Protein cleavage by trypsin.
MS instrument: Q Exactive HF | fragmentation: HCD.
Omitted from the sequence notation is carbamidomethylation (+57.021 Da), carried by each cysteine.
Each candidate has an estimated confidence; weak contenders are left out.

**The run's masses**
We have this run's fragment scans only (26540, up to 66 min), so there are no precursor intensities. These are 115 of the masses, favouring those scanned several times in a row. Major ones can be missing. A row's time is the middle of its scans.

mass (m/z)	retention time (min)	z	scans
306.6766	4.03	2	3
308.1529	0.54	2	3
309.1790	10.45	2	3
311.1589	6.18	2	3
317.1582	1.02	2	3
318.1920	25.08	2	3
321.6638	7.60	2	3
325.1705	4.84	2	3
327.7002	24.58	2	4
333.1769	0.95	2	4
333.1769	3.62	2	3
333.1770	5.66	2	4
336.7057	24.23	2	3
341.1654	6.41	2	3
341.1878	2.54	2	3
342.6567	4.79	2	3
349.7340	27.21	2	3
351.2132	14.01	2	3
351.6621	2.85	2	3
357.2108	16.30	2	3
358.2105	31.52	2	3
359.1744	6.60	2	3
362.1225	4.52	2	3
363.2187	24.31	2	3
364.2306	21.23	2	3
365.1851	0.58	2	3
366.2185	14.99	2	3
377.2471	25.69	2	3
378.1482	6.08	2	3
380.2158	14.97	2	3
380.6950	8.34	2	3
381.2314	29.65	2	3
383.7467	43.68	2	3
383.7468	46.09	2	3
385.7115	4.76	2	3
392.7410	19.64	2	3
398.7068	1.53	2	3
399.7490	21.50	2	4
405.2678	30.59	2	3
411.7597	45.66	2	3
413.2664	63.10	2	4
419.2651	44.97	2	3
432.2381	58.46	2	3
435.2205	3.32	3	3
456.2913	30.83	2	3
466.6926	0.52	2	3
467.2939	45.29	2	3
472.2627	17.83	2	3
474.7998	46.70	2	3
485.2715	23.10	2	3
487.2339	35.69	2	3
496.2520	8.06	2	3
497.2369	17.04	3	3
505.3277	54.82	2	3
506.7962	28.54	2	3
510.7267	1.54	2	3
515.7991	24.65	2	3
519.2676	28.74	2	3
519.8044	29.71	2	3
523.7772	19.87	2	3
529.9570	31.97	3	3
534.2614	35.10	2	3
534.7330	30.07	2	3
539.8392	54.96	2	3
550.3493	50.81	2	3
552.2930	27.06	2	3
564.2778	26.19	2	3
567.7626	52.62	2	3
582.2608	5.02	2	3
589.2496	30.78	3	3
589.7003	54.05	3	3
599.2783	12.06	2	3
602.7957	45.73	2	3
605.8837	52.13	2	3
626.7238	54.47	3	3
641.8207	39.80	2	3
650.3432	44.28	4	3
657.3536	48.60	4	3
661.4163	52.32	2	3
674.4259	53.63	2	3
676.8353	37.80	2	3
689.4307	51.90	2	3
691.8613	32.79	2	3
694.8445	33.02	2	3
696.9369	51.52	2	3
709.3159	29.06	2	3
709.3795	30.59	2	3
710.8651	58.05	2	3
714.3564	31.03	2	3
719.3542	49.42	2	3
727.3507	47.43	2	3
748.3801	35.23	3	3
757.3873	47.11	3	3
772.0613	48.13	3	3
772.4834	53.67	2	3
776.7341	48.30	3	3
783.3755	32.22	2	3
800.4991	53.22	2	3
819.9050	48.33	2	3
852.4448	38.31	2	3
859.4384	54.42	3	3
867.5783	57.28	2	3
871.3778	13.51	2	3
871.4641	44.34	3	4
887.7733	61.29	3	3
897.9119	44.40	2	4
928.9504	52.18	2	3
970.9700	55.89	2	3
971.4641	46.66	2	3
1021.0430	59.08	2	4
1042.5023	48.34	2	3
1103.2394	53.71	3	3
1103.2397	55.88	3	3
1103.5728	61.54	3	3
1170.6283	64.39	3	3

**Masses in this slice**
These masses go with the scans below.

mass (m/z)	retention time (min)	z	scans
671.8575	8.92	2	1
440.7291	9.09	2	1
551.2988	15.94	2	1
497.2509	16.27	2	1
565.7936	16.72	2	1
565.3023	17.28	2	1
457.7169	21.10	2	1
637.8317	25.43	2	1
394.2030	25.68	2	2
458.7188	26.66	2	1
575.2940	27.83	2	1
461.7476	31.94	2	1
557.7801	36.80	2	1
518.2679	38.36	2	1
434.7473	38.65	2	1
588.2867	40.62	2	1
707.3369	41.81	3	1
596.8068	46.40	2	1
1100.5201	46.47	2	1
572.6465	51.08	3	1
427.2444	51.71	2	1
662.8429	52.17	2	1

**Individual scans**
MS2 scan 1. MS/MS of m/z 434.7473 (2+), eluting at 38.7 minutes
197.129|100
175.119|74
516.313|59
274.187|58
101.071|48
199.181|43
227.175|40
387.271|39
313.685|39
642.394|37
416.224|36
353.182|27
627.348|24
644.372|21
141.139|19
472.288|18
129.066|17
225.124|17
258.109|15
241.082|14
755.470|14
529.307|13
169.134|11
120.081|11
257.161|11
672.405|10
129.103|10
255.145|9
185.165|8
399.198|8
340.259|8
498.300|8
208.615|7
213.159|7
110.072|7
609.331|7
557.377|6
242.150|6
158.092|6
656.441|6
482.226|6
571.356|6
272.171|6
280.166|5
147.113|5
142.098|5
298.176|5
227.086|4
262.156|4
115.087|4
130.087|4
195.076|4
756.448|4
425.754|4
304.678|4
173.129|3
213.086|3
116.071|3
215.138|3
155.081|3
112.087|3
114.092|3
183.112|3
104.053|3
Peak labels: 175.119 [y1]; 274.187 [y2]; 387.271 [y3]; 516.313 [y4]; 644.372 [y5]; 225.124 [b2]; 353.182 [b3]; 482.226 [b4]; 158.092 [y1-NH3]; 257.161 [y2-NH3]; 498.300 [y4-H2O]; 627.348 [y5-NH3]; 313.685 [y5-H2O++]; 197.129 [a2]; 185.165 [internal IV-CO]; 213.159 [internal IV]; 242.150 [internal IQ]; 258.109 [internal QE]; 101.071 [imm Q]; 112.087 [imm R-NH3]
Rank 1: [Gln->pyro-Glu]-QIQEIVR (prob. 98%)

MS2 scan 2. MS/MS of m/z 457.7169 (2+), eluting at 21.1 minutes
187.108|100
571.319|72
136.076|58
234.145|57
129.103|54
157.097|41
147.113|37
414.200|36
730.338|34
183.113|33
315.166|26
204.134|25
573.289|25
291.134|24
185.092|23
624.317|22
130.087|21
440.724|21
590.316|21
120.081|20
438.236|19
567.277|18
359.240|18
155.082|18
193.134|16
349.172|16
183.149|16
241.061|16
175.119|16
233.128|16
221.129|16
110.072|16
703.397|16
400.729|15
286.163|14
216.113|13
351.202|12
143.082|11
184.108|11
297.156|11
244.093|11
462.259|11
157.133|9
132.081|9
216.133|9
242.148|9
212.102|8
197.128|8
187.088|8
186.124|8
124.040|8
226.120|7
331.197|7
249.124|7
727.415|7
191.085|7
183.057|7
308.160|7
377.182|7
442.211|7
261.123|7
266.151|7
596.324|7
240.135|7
Peak labels: 147.113 [y1]; 204.134 [y2]; 351.202 [y3]; 438.236 [y4]; 567.277 [y5]; 730.338 [y6]; 414.200 [y7++]; 185.092 [b2]; 129.103 [y1-H2O]; 130.087 [y1-NH3]; 186.124 [y2-H2O]; 187.108 [y2-NH3]; 157.097 [a2]; 120.081 [imm F]; 136.076 [imm Y]
Rank 1: SPYESFGK (prob. 99%)
Probable co-eluting peptide: NPLQLDSK (2+), giving 212.102 [b2]; 234.145 [y2]; 349.172 [y3]; 462.259 [y4]; 590.316 [y5]; 703.397 [y6]

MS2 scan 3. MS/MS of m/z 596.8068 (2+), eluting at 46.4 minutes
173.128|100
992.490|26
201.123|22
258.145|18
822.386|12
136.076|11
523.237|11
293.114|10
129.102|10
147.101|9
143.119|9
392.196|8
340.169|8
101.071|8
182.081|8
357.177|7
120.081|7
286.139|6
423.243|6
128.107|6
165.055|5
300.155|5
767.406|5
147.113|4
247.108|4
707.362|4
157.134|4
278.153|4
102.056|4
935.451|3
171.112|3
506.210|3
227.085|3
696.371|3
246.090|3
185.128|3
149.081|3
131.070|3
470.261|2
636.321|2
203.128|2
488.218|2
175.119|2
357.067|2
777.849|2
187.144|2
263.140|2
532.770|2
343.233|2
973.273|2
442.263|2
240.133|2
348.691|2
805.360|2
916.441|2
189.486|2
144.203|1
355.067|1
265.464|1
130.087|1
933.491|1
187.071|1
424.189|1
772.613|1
Peak labels: 147.113 [y1]; 278.153 [y2]; 392.196 [y3]; 523.237 [y4]; 636.321 [y5]; 707.362 [y6]; 822.386 [y7]; 992.490 [y9]; 201.123 [b2]; 258.145 [b3]; 129.102 [y1-H2O]; 130.087 [y1-NH3]; 506.210 [y4-NH3]; 805.360 [y7-NH3]; 240.133 [b3-H2O]; 173.128 [a2]; 143.119 [internal GI-CO]; 157.134 [internal AI-CO]; 171.112 [internal GI]; 185.128 [internal AI]; 187.071 [internal DA]; 246.090 [internal MN]; 286.139 [internal GID]; 300.155 [internal IDA]; 357.177 [internal GIDA]
Rank 1: TVGIDAIMNMK (prob. 99%)

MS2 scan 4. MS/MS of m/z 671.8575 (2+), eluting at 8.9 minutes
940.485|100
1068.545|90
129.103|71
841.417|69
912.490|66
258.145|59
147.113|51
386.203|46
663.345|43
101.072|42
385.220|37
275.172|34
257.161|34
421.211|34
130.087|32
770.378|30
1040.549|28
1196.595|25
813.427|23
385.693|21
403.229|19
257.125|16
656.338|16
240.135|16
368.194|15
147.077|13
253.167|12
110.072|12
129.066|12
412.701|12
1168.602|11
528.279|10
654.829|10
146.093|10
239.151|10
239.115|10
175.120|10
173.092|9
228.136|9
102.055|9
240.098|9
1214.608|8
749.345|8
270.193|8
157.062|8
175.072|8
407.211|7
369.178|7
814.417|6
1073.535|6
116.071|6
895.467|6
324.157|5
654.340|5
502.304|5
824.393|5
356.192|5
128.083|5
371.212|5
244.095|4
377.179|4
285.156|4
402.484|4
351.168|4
Peak labels: 147.113 [y1]; 275.172 [y2]; 403.229 [y3]; 502.304 [y4]; 1073.535 [y9]; 270.193 [b2]; 528.279 [b4]; 656.338 [b5]; 770.378 [b6]; 385.693 [b6++]; 841.417 [b7]; 421.211 [b7++]; 940.485 [b8]; 1068.545 [b9]; 1196.595 [b10]; 129.103 [y1-H2O]; 130.087 [y1-NH3]; 257.161 [y2-H2O]; 258.145 [y2-NH3]; 385.220 [y3-H2O]; 386.203 [y3-NH3]; 253.167 [b2-NH3]; 377.179 [b6-NH3++]; 824.393 [b7-NH3]; 412.701 [b7-NH3++]; 813.427 [a7]; 912.490 [a8]; 1040.549 [a9]; 1168.602 [a10]; 663.345 [prec-NH3++]; 228.136 [internal VQ]; 257.125 [internal QQ]; 285.156 [internal NAV]; 356.192 [internal VQQ]; 101.072 [imm Q]; 102.055 [imm E]
Rank 1: IREEQNAVQQK (prob. 99%)

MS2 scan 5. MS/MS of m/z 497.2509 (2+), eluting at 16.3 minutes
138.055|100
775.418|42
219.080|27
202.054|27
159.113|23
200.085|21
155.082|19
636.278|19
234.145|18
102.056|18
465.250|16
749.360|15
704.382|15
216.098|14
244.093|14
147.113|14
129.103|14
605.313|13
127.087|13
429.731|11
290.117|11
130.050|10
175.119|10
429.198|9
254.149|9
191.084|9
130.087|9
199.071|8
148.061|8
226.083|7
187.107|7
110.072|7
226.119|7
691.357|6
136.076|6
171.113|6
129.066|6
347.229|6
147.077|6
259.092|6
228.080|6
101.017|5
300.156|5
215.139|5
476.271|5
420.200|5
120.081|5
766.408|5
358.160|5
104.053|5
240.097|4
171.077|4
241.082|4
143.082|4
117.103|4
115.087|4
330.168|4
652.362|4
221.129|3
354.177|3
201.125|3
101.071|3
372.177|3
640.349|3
Peak labels: 147.113 [y1]; 234.145 [y2]; 347.229 [y3]; 476.271 [y4]; 605.313 [y5]; 704.382 [y6]; 775.418 [y7]; 219.080 [b2]; 290.117 [b3]; 129.103 [y1-H2O]; 130.087 [y1-NH3]; 155.082 [b2-CH4SO]; 226.119 [b3-CH4SO]; 191.084 [a2]; 465.250 [prec-CH4SO++]; 300.156 [internal AVE]; 330.168 [internal ELS]; 358.160 [internal VEE]; 372.177 [internal EEL]; 429.198 [internal AVEE]; 102.056 [imm E]; 104.053 [imm M]
Rank 1: AM[Oxidation]AVEELSK (prob. 99%)

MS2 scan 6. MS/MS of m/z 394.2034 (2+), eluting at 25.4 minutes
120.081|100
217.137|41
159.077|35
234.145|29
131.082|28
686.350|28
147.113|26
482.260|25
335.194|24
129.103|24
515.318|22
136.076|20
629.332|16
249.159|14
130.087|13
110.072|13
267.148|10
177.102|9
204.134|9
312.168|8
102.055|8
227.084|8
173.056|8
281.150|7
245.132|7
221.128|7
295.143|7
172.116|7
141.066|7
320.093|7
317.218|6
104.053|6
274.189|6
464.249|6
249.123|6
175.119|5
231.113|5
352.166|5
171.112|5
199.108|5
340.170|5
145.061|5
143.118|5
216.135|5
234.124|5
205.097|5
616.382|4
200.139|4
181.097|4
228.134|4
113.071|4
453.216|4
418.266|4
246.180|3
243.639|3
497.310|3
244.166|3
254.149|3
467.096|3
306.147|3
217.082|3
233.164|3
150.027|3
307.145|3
Peak labels: 147.113 [y1]; 234.145 [y2]; 335.194 [y3]; 482.260 [y4]; 629.332 [y5]; 686.350 [y6]; 159.077 [b2]; 306.147 [b3]; 453.216 [b4]; 129.103 [y1-H2O]; 130.087 [y1-NH3]; 216.135 [y2-H2O]; 464.249 [y4-H2O]; 141.066 [b2-H2O]; 131.082 [a2]; 177.102 [internal GF-CO]; 205.097 [internal GF]; 221.128 [internal FT-CO]; 231.113 [internal FT-H2O]; 249.123 [internal FT]; 267.148 [internal FF-CO]; 295.143 [internal FF]; 352.166 [internal GFF]; 120.081 [imm F]
Rank 1: TGFFTSK (prob. 99%)

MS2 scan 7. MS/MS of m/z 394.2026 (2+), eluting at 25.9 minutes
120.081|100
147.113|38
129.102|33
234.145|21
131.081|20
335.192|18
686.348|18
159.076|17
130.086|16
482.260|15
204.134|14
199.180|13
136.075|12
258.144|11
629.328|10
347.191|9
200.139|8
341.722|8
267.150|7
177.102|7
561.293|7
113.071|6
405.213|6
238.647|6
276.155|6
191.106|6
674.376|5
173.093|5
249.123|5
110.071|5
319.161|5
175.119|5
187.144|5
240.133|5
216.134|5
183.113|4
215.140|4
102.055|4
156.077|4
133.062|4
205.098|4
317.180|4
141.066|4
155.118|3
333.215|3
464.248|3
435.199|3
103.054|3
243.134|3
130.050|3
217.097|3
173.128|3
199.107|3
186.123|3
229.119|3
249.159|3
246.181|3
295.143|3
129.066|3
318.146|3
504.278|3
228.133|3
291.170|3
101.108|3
The same precursor as scan 6. The peaks in common include that scan's b2, y1, y2, y3, y4, y5 and y6.
Peak labels: 147.113 [y1]; 234.145 [y2]; 335.192 [y3]; 482.260 [y4]; 629.328 [y5]; 686.348 [y6]; 159.076 [b2]; 129.102 [y1-H2O]; 130.086 [y1-NH3]; 216.134 [y2-H2O]; 317.180 [y3-H2O]; 464.248 [y4-H2O]; 141.066 [b2-H2O]; 435.199 [b4-H2O]; 131.081 [a2]; 177.102 [internal GF-CO]; 205.098 [internal GF]; 249.123 [internal FT]; 267.150 [internal FF-CO]; 295.143 [internal FF]; 101.108 [imm K]; 120.081 [imm F]
Rank 1: TGFFTSK (prob. 99%)

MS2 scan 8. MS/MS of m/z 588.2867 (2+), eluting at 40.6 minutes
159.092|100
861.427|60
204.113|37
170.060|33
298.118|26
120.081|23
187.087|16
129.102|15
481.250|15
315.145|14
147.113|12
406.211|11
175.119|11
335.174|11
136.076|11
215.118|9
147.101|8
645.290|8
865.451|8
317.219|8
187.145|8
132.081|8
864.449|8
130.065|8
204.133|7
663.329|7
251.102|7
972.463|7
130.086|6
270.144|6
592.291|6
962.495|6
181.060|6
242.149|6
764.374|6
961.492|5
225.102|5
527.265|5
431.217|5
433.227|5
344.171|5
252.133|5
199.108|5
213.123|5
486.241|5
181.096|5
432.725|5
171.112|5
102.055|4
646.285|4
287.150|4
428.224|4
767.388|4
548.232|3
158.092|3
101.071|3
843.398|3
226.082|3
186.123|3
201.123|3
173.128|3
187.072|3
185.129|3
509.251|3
Peak labels: 147.113 [y1]; 335.174 [y3]; 406.211 [y4]; 592.291 [y5]; 663.329 [y6]; 764.374 [y7]; 861.427 [y8]; 431.217 [y8++]; 315.145 [b2]; 129.102 [y1-H2O]; 130.086 [y1-NH3]; 972.463 [y9-NH3]; 486.241 [y9-H2O++]; 298.118 [b2-NH3]; 287.150 [a2]; 171.112 [internal PT-CO]; 181.096 [internal PT-H2O]; 199.108 [internal PT]; 252.133 [internal PTA-H2O]; 270.144 [internal PTA]; 101.071 [imm Q]; 159.092 [imm W]
Rank 1: WQPTAWAGMK (prob. 98%)

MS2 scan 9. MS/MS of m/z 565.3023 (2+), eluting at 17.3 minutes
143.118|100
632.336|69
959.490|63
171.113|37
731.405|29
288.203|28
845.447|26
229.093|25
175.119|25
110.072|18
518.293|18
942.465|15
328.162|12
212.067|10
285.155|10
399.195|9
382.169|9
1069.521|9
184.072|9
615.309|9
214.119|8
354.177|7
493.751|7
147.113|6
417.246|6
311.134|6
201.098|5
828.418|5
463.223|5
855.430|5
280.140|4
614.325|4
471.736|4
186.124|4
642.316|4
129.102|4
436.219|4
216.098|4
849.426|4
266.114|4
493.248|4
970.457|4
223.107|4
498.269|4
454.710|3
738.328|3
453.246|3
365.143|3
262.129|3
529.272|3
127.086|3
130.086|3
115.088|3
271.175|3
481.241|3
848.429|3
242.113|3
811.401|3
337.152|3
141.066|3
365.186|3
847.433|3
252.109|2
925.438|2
Peak labels: 175.119 [y1]; 288.203 [y2]; 417.246 [y3]; 518.293 [y4]; 632.336 [y5]; 731.405 [y6]; 845.447 [y7]; 959.490 [y8]; 171.113 [b2]; 285.155 [b3]; 399.195 [b4]; 498.269 [b5]; 271.175 [y2-NH3]; 614.325 [y5-H2O]; 615.309 [y5-NH3]; 828.418 [y7-NH3]; 942.465 [y8-NH3]; 471.736 [y8-NH3++]; 382.169 [b4-NH3]; 481.241 [b5-NH3]; 143.118 [a2]; 186.124 [internal VN-CO]; 201.098 [internal NN-CO]; 214.119 [internal VN]; 216.098 [internal NT]; 229.093 [internal NN]; 328.162 [internal VNN]
Rank 1: AVNNVNTEIR (prob. 99%)

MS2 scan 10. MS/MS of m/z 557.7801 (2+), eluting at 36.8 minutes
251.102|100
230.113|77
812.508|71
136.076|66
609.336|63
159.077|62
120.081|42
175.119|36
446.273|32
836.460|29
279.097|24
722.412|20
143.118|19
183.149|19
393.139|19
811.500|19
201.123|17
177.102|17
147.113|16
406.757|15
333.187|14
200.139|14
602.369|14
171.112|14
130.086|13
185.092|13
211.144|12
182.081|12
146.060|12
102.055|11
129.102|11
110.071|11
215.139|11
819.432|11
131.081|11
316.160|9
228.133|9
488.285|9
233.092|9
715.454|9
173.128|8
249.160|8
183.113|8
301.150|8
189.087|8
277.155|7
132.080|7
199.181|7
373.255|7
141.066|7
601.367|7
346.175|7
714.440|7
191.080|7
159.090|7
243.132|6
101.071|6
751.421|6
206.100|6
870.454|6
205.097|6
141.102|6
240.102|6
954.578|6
Peak labels: 175.119 [y1]; 333.187 [y3]; 446.273 [y4]; 609.336 [y5]; 722.412 [y6]; 836.460 [y7]; 279.097 [b2]; 393.139 [b3]; 316.160 [y3-NH3]; 819.432 [y7-NH3]; 251.102 [a2]; 136.076 [imm Y]
Rank 1: DYNLYLSAR (prob. 99%)

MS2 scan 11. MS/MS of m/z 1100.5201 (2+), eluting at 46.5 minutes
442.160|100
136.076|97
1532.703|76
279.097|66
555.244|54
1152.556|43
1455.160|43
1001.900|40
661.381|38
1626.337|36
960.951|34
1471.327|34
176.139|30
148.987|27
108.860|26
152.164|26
Peak labels: 1532.703 [y14]; 279.097 [b2]; 442.160 [b3]; 555.244 [b4]; 136.076 [imm Y]
Rank 1: DYYLISDGAITNIDENQQK (prob. 60%)

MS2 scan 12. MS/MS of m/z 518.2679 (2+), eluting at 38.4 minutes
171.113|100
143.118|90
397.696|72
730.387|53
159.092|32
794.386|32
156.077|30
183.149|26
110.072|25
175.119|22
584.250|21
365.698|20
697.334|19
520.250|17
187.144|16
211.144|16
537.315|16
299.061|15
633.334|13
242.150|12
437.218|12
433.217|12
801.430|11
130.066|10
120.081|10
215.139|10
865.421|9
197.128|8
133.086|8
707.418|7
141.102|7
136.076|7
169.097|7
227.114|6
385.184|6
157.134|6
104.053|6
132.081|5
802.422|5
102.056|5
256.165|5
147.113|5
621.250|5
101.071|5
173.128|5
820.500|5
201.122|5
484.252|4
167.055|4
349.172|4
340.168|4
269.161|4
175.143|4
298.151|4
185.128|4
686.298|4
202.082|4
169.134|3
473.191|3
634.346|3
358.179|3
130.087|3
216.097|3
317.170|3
Peak labels: 175.119 [y1]; 437.218 [y3]; 584.250 [y4]; 697.334 [y5]; 349.172 [y5++]; 794.386 [y6]; 397.696 [y6++]; 865.421 [y7]; 433.217 [y7++]; 171.113 [b2]; 242.150 [b3]; 520.250 [y4-CH4SO]; 633.334 [y5-CH4SO]; 317.170 [y5-CH4SO++]; 340.168 [y5-H2O++]; 730.387 [y6-CH4SO]; 365.698 [y6-CH4SO++]; 801.430 [y7-CH4SO]; 143.118 [a2]; 141.102 [internal AP-CO]; 157.134 [internal LA-CO]; 169.097 [internal AP]; 183.149 [internal PL-CO]; 185.128 [internal LA]; 211.144 [internal PL]; 358.179 [internal PLM[Oxidation]]; 104.053 [imm M]; 120.081 [imm F]
Rank 1: GLAPLM[Oxidation]FDR (prob. 99%)

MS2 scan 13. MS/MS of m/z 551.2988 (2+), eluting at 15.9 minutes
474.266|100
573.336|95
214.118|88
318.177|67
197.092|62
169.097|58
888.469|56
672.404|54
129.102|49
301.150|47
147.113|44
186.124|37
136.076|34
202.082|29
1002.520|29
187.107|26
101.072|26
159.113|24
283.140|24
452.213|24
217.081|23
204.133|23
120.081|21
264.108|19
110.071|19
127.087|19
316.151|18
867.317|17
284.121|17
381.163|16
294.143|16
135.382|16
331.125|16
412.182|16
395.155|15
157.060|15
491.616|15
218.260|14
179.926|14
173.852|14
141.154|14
Peak labels: 147.113 [y1]; 204.133 [y2]; 318.177 [y3]; 474.266 [y5]; 573.336 [y6]; 672.404 [y7]; 888.469 [y9]; 1002.520 [y10]; 214.118 [b2]; 301.150 [b3]; 129.102 [y1-H2O]; 187.107 [y2-NH3]; 197.092 [b2-NH3]; 283.140 [b3-H2O]; 284.121 [b3-NH3]; 412.182 [b4-H2O]; 186.124 [a2]; 202.082 [internal NS]; 217.081 [internal SE]; 316.151 [internal SEV]; 331.125 [internal NSE]
Rank 1: VNSEVVGVNGK (prob. 99%)

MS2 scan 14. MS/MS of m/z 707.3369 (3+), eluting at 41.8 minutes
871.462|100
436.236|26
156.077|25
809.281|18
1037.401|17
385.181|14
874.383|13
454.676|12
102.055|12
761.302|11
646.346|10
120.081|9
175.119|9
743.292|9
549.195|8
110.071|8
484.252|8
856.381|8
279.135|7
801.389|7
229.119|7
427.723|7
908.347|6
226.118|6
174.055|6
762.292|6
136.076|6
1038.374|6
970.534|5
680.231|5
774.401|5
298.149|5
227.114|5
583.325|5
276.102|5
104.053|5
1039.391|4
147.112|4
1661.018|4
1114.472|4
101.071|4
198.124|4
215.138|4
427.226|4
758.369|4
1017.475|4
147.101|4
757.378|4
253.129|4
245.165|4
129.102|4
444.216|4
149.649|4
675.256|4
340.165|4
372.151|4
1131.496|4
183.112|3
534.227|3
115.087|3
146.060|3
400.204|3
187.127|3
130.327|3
Peak labels: 175.119 [y1]; 646.346 [y6]; 774.401 [y7]; 871.462 [y8]; 436.236 [y8++]; 970.534 [y9]; 276.102 [b2]; 549.195 [b5]; 680.231 [b6]; 809.281 [b7]; 908.347 [b8]; 1037.401 [b9]; 757.378 [y7-NH3]; 427.226 [y8-H2O++]; 427.723 [y8-NH3++]; 198.124 [internal PQ-CO]; 215.138 [internal TL]; 226.118 [internal PQ]; 229.119 [internal EV]; 101.071 [imm Q]; 102.055 [imm E]; 104.053 [imm M]
Rank 1: M[Oxidation]QSGEMEVELVPQGTLAER (prob. 99%)

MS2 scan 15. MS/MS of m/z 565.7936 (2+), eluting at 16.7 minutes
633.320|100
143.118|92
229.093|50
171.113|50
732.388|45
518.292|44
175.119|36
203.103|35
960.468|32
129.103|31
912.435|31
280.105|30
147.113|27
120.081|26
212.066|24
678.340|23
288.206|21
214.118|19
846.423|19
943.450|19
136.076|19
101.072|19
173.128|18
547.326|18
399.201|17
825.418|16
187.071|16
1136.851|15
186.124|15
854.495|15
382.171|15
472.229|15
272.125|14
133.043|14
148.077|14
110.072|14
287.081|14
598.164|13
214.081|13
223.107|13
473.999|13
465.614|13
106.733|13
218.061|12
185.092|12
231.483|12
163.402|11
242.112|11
Compared with scan 9, this peptide measures about 0.98 Da heavier. The peaks in common include that scan's b2, b4, y1, y2 and y4. Shifted by that mass: scan 9's y5 to 633.320, y6 to 732.388, y7 to 846.423, y8 to 960.468.
Peak labels: 175.119 [y1]; 288.206 [y2]; 518.292 [y4]; 633.320 [y5]; 732.388 [y6]; 846.423 [y7]; 960.468 [y8]; 171.113 [b2]; 399.201 [b4]; 943.450 [y8-NH3]; 472.229 [y8-NH3++]; 382.171 [b4-NH3]; 143.118 [a2]; 186.124 [internal VN-CO]; 214.118 [internal VN]; 229.093 [internal NN]
Rank 1: AVNNVN[Deamidated]TEIR (prob. 99%)

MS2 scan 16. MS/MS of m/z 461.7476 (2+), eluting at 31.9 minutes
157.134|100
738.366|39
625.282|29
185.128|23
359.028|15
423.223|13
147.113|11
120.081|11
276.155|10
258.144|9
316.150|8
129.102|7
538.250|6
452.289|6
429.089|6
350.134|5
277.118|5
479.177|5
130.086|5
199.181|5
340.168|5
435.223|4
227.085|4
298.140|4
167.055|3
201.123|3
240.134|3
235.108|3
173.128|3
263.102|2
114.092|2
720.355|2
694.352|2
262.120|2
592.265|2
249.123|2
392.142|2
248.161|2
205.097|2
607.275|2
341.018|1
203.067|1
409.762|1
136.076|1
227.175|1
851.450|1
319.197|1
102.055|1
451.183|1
Peak labels: 147.113 [y1]; 276.155 [y2]; 423.223 [y3]; 538.250 [y4]; 625.282 [y5]; 738.366 [y6]; 851.450 [y7]; 185.128 [b2]; 129.102 [y1-H2O]; 130.086 [y1-NH3]; 258.144 [y2-H2O]; 607.275 [y5-H2O]; 720.355 [y6-H2O]; 157.134 [a2]; 173.128 [internal IS-CO]; 199.181 [internal II-CO]; 201.123 [internal IS]; 203.067 [internal SD]; 227.175 [internal II]; 235.108 [internal DF-CO]; 249.123 [internal FE-CO]; 263.102 [internal DF]; 277.118 [internal FE]; 298.140 [internal ISD-H2O]; 316.150 [internal ISD]; 350.134 [internal SDF]; 392.142 [internal DFE]; 479.177 [internal SDFE]; 102.055 [imm E]; 120.081 [imm F]
Rank 1: AIISDFEK (prob. 99%)

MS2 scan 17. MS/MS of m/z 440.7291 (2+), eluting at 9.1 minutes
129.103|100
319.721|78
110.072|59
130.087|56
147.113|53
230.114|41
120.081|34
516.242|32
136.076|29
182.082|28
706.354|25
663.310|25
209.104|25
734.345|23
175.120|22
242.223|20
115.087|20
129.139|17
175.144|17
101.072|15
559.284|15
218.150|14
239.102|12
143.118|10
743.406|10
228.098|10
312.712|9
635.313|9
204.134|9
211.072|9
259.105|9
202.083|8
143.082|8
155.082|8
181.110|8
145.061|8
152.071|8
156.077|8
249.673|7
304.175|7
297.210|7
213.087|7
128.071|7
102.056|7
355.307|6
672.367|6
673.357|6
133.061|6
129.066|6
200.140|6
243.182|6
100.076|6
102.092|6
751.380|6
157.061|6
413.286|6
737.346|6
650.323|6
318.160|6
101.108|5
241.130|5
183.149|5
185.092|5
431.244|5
Peak labels: 147.113 [y1]; 218.150 [y2]; 516.242 [b4]; 663.310 [b5]; 734.345 [b6]; 129.103 [y1-H2O]; 130.087 [y1-NH3]; 200.140 [y2-H2O]; 241.130 [b2-NH3]; 635.313 [a5]; 706.354 [a6]; 101.108 [imm K]; 102.056 [imm E]; 120.081 [imm F]
Rank 1: TREEFAK (prob. 90%)

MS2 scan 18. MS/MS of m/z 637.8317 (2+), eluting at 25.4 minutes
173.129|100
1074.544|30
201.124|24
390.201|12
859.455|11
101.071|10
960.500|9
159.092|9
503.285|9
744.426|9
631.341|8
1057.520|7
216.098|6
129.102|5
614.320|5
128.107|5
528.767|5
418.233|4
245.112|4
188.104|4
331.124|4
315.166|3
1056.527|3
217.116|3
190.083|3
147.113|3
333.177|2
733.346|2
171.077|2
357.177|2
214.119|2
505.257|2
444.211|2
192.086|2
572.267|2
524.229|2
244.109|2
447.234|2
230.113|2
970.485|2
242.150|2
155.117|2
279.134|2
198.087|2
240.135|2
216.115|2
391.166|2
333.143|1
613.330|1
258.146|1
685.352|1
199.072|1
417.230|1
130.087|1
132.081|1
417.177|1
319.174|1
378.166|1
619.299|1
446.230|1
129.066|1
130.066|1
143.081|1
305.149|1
Peak labels: 147.113 [y1]; 333.177 [y3]; 390.201 [y4]; 503.285 [y5]; 631.341 [y6]; 744.426 [y7]; 859.455 [y8]; 960.500 [y9]; 1074.544 [y10]; 201.124 [b2]; 315.166 [b3]; 129.102 [y1-H2O]; 130.087 [y1-NH3]; 258.146 [y2-H2O]; 613.330 [y6-H2O]; 614.320 [y6-NH3]; 1056.527 [y10-H2O]; 1057.520 [y10-NH3]; 528.767 [y10-H2O++]; 173.129 [a2]; 188.104 [internal NT-CO]; 198.087 [internal NT-H2O]; 214.119 [internal VN]; 216.098 [internal NT]; 242.150 [internal IQ]; 331.124 [internal NTD]; 357.177 [internal DIQ]; 444.211 [internal NTDI]; 101.071 [imm Q]
Rank 1: TVNTDIQLGGEK (prob. 99%)

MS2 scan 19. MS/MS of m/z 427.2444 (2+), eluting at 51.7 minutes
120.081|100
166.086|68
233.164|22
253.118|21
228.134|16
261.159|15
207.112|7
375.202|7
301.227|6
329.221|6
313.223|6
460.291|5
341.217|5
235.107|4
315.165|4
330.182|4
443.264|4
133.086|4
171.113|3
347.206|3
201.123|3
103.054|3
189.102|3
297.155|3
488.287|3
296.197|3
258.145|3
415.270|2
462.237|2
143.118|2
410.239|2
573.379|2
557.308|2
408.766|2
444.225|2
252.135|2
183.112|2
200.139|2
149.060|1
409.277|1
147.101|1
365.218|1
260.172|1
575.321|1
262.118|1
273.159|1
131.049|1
Peak labels: 166.086 [y1]; 253.118 [y2]; 261.159 [b2]; 488.287 [b5]; 235.107 [y2-H2O]; 462.237 [y5-H2O]; 575.321 [y6-H2O]; 233.164 [a2]; 460.291 [a5]; 143.118 [internal IG-CO]; 171.113 [internal IG]; 183.112 [internal LS-H2O]; 201.123 [internal LS]; 228.134 [internal IGG]; 258.145 [internal GLS]; 315.165 [internal GGLS]; 341.217 [internal IGGL]; 375.202 [internal FIGG]; 120.081 [imm F]
Rank 1: LFIGGLSF (prob. 95%)

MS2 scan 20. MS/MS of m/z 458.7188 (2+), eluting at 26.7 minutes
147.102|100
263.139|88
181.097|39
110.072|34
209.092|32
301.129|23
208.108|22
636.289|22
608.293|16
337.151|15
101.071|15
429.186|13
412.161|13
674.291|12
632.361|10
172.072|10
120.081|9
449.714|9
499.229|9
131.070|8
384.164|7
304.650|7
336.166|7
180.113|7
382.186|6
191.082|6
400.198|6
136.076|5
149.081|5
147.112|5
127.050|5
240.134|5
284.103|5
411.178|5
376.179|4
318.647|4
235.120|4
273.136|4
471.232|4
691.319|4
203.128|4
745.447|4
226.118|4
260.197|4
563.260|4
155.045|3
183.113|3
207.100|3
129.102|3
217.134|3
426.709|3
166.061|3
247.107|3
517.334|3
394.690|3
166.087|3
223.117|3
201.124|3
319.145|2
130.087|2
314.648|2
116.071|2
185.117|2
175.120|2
Peak labels: 166.087 [y1]; 263.139 [y2]; 400.198 [y3]; 563.260 [y4]; 691.319 [y5]; 394.690 [y6++]; 226.118 [b2]; 376.179 [b6++]; 382.186 [y3-H2O]; 674.291 [y5-NH3]; 208.108 [b2-H2O]; 209.092 [b2-NH3]; 336.166 [b3-H2O]; 337.151 [b3-NH3]; 499.229 [b4-H2O]; 636.289 [b5-H2O]; 318.647 [b5-H2O++]; 101.071 [a1]; 449.714 [prec-H2O++]; 235.120 [internal HP]; 273.136 [internal YH-CO]; 301.129 [internal YH]; 429.186 [internal QYH]; 110.072 [imm H]; 120.081 [imm F]; 136.076 [imm Y]
Rank 1: QPQYHPF (prob. 99%)

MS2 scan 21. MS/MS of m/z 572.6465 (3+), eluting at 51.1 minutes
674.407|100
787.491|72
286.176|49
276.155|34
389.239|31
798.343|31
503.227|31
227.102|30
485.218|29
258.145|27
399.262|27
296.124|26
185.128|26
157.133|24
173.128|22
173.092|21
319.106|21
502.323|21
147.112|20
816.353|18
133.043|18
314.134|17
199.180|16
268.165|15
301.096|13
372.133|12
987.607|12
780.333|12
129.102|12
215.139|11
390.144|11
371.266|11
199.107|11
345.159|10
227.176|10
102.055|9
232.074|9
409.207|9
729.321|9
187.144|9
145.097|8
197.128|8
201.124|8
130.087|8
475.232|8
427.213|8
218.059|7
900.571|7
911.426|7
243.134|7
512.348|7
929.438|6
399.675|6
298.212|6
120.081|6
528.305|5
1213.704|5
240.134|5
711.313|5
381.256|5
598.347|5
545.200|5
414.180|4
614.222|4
Peak labels: 147.112 [y1]; 276.155 [y2]; 389.239 [y3]; 502.323 [y4]; 674.407 [y6]; 787.491 [y7]; 900.571 [y8]; 987.607 [y9]; 1213.704 [y11]; 185.128 [b2]; 345.159 [b3]; 503.227 [b5]; 729.321 [b7]; 816.353 [b8]; 929.438 [b9]; 129.102 [y1-H2O]; 130.087 [y1-NH3]; 258.145 [y2-H2O]; 598.347 [y11-H2O++]; 485.218 [b5-H2O]; 711.313 [b7-H2O]; 798.343 [b8-H2O]; 911.426 [b9-H2O]; 157.133 [a2]; 475.232 [a5]; 145.097 [internal TA-CO]; 173.092 [internal TA]; 173.128 [internal SI-CO]; 187.144 [internal IT-CO]; 197.128 [internal IT-H2O]; 199.107 [internal TP]; 199.180 [internal II-CO]; 201.124 [internal SI]; 215.139 [internal IT]; 218.059 [internal CG]; 227.102 [internal PE]; 227.176 [internal II]; 232.074 [internal AC]; 243.134 [internal IE]; 268.165 [internal ITA-H2O]; 286.176 [internal ITA]; 296.124 [internal PES-H2O]; 298.212 [internal ALI]; 301.096 [internal CGT-H2O]; 314.134 [internal PES]; 319.106 [internal CGT]; 390.144 [internal ACGT]; 399.262 [internal IITA]; 102.055 [imm E]; 133.043 [imm C(cam)]
Rank 1: IACGTPESIITALIEK (prob. 99%)

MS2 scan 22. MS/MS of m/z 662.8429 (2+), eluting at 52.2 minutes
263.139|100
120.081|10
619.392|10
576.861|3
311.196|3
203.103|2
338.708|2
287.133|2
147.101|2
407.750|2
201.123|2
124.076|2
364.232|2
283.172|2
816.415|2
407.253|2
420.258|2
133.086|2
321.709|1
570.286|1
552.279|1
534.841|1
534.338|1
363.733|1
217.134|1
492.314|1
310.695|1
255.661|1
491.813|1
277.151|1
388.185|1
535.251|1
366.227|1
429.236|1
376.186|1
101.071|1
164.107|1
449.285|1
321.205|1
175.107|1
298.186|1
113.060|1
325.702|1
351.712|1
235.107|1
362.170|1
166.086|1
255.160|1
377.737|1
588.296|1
Peak labels: 166.086 [y1]; 263.139 [y2]; 203.103 [b2]; 388.185 [b4]; 588.296 [b6]; 816.415 [b8]; 570.286 [b6-H2O]; 175.107 [a2]; 201.123 [internal SL]; 287.133 [internal TGQ]; 362.170 [internal DFV]; 376.186 [internal LDF]; 429.236 [internal SLLD]; 101.071 [imm Q]; 120.081 [imm F]
Rank 1: TTGQSLLDFVPF (prob. 99%)

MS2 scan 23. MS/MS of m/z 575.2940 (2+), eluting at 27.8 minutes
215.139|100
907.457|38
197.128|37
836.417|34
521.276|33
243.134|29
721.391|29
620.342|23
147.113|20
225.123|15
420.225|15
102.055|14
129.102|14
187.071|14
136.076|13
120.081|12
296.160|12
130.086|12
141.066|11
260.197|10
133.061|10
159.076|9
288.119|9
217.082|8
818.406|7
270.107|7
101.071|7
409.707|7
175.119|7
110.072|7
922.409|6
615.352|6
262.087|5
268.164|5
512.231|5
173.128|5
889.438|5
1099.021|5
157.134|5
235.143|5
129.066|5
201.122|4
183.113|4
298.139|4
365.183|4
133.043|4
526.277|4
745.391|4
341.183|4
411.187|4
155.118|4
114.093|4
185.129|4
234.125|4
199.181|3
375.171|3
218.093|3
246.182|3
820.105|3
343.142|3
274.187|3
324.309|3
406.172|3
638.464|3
Peak labels: 147.113 [y1]; 260.197 [y2]; 420.225 [y3]; 521.276 [y4]; 620.342 [y5]; 721.391 [y6]; 836.417 [y7]; 907.457 [y8]; 243.134 [b2]; 129.102 [y1-H2O]; 130.086 [y1-NH3]; 818.406 [y7-H2O]; 409.707 [y7-H2O++]; 889.438 [y8-H2O]; 225.123 [b2-H2O]; 296.160 [b3-H2O]; 411.187 [b4-H2O]; 512.231 [b5-H2O]; 102.055 [a1]; 215.139 [a2]; 157.134 [internal LA-CO]; 159.076 [internal AD-CO]; 173.128 [internal TV-CO]; 183.113 [internal TV-H2O]; 185.129 [internal LA]; 187.071 [internal AD]; 201.122 [internal TV]; 217.082 [internal DT]; 262.087 [internal TC]; 270.107 [internal ADT-H2O]; 288.119 [internal ADT]; 375.171 [internal TCI]; 133.043 [imm C(cam)]
Rank 1: ELADTVTCIK (prob. 99%)

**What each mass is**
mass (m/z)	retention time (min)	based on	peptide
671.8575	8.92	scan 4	IREEQNAVQQK
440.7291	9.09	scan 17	TREEFAK
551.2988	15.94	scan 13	VNSEVVGVNGK
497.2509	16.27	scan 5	AM[Oxidation]AVEELSK
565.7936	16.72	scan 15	AVNNVN[Deamidated]TEIR
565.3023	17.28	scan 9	AVNNVNTEIR
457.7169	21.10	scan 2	SPYESFGK
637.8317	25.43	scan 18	TVNTDIQLGGEK
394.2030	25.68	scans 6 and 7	TGFFTSK
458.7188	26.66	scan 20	QPQYHPF
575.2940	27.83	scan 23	ELADTVTCIK
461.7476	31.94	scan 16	AIISDFEK
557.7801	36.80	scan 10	DYNLYLSAR
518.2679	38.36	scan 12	GLAPLM[Oxidation]FDR
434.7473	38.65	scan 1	[Gln->pyro-Glu]-QIQEIVR
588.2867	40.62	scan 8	WQPTAWAGMK
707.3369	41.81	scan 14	M[Oxidation]QSGEMEVELVPQGTLAER
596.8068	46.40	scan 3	TVGIDAIMNMK
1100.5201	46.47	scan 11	DYYLISDGAITNIDENQQK (uncertain)
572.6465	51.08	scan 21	IACGTPESIITALIEK
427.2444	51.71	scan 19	LFIGGLSF
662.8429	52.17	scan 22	TTGQSLLDFVPF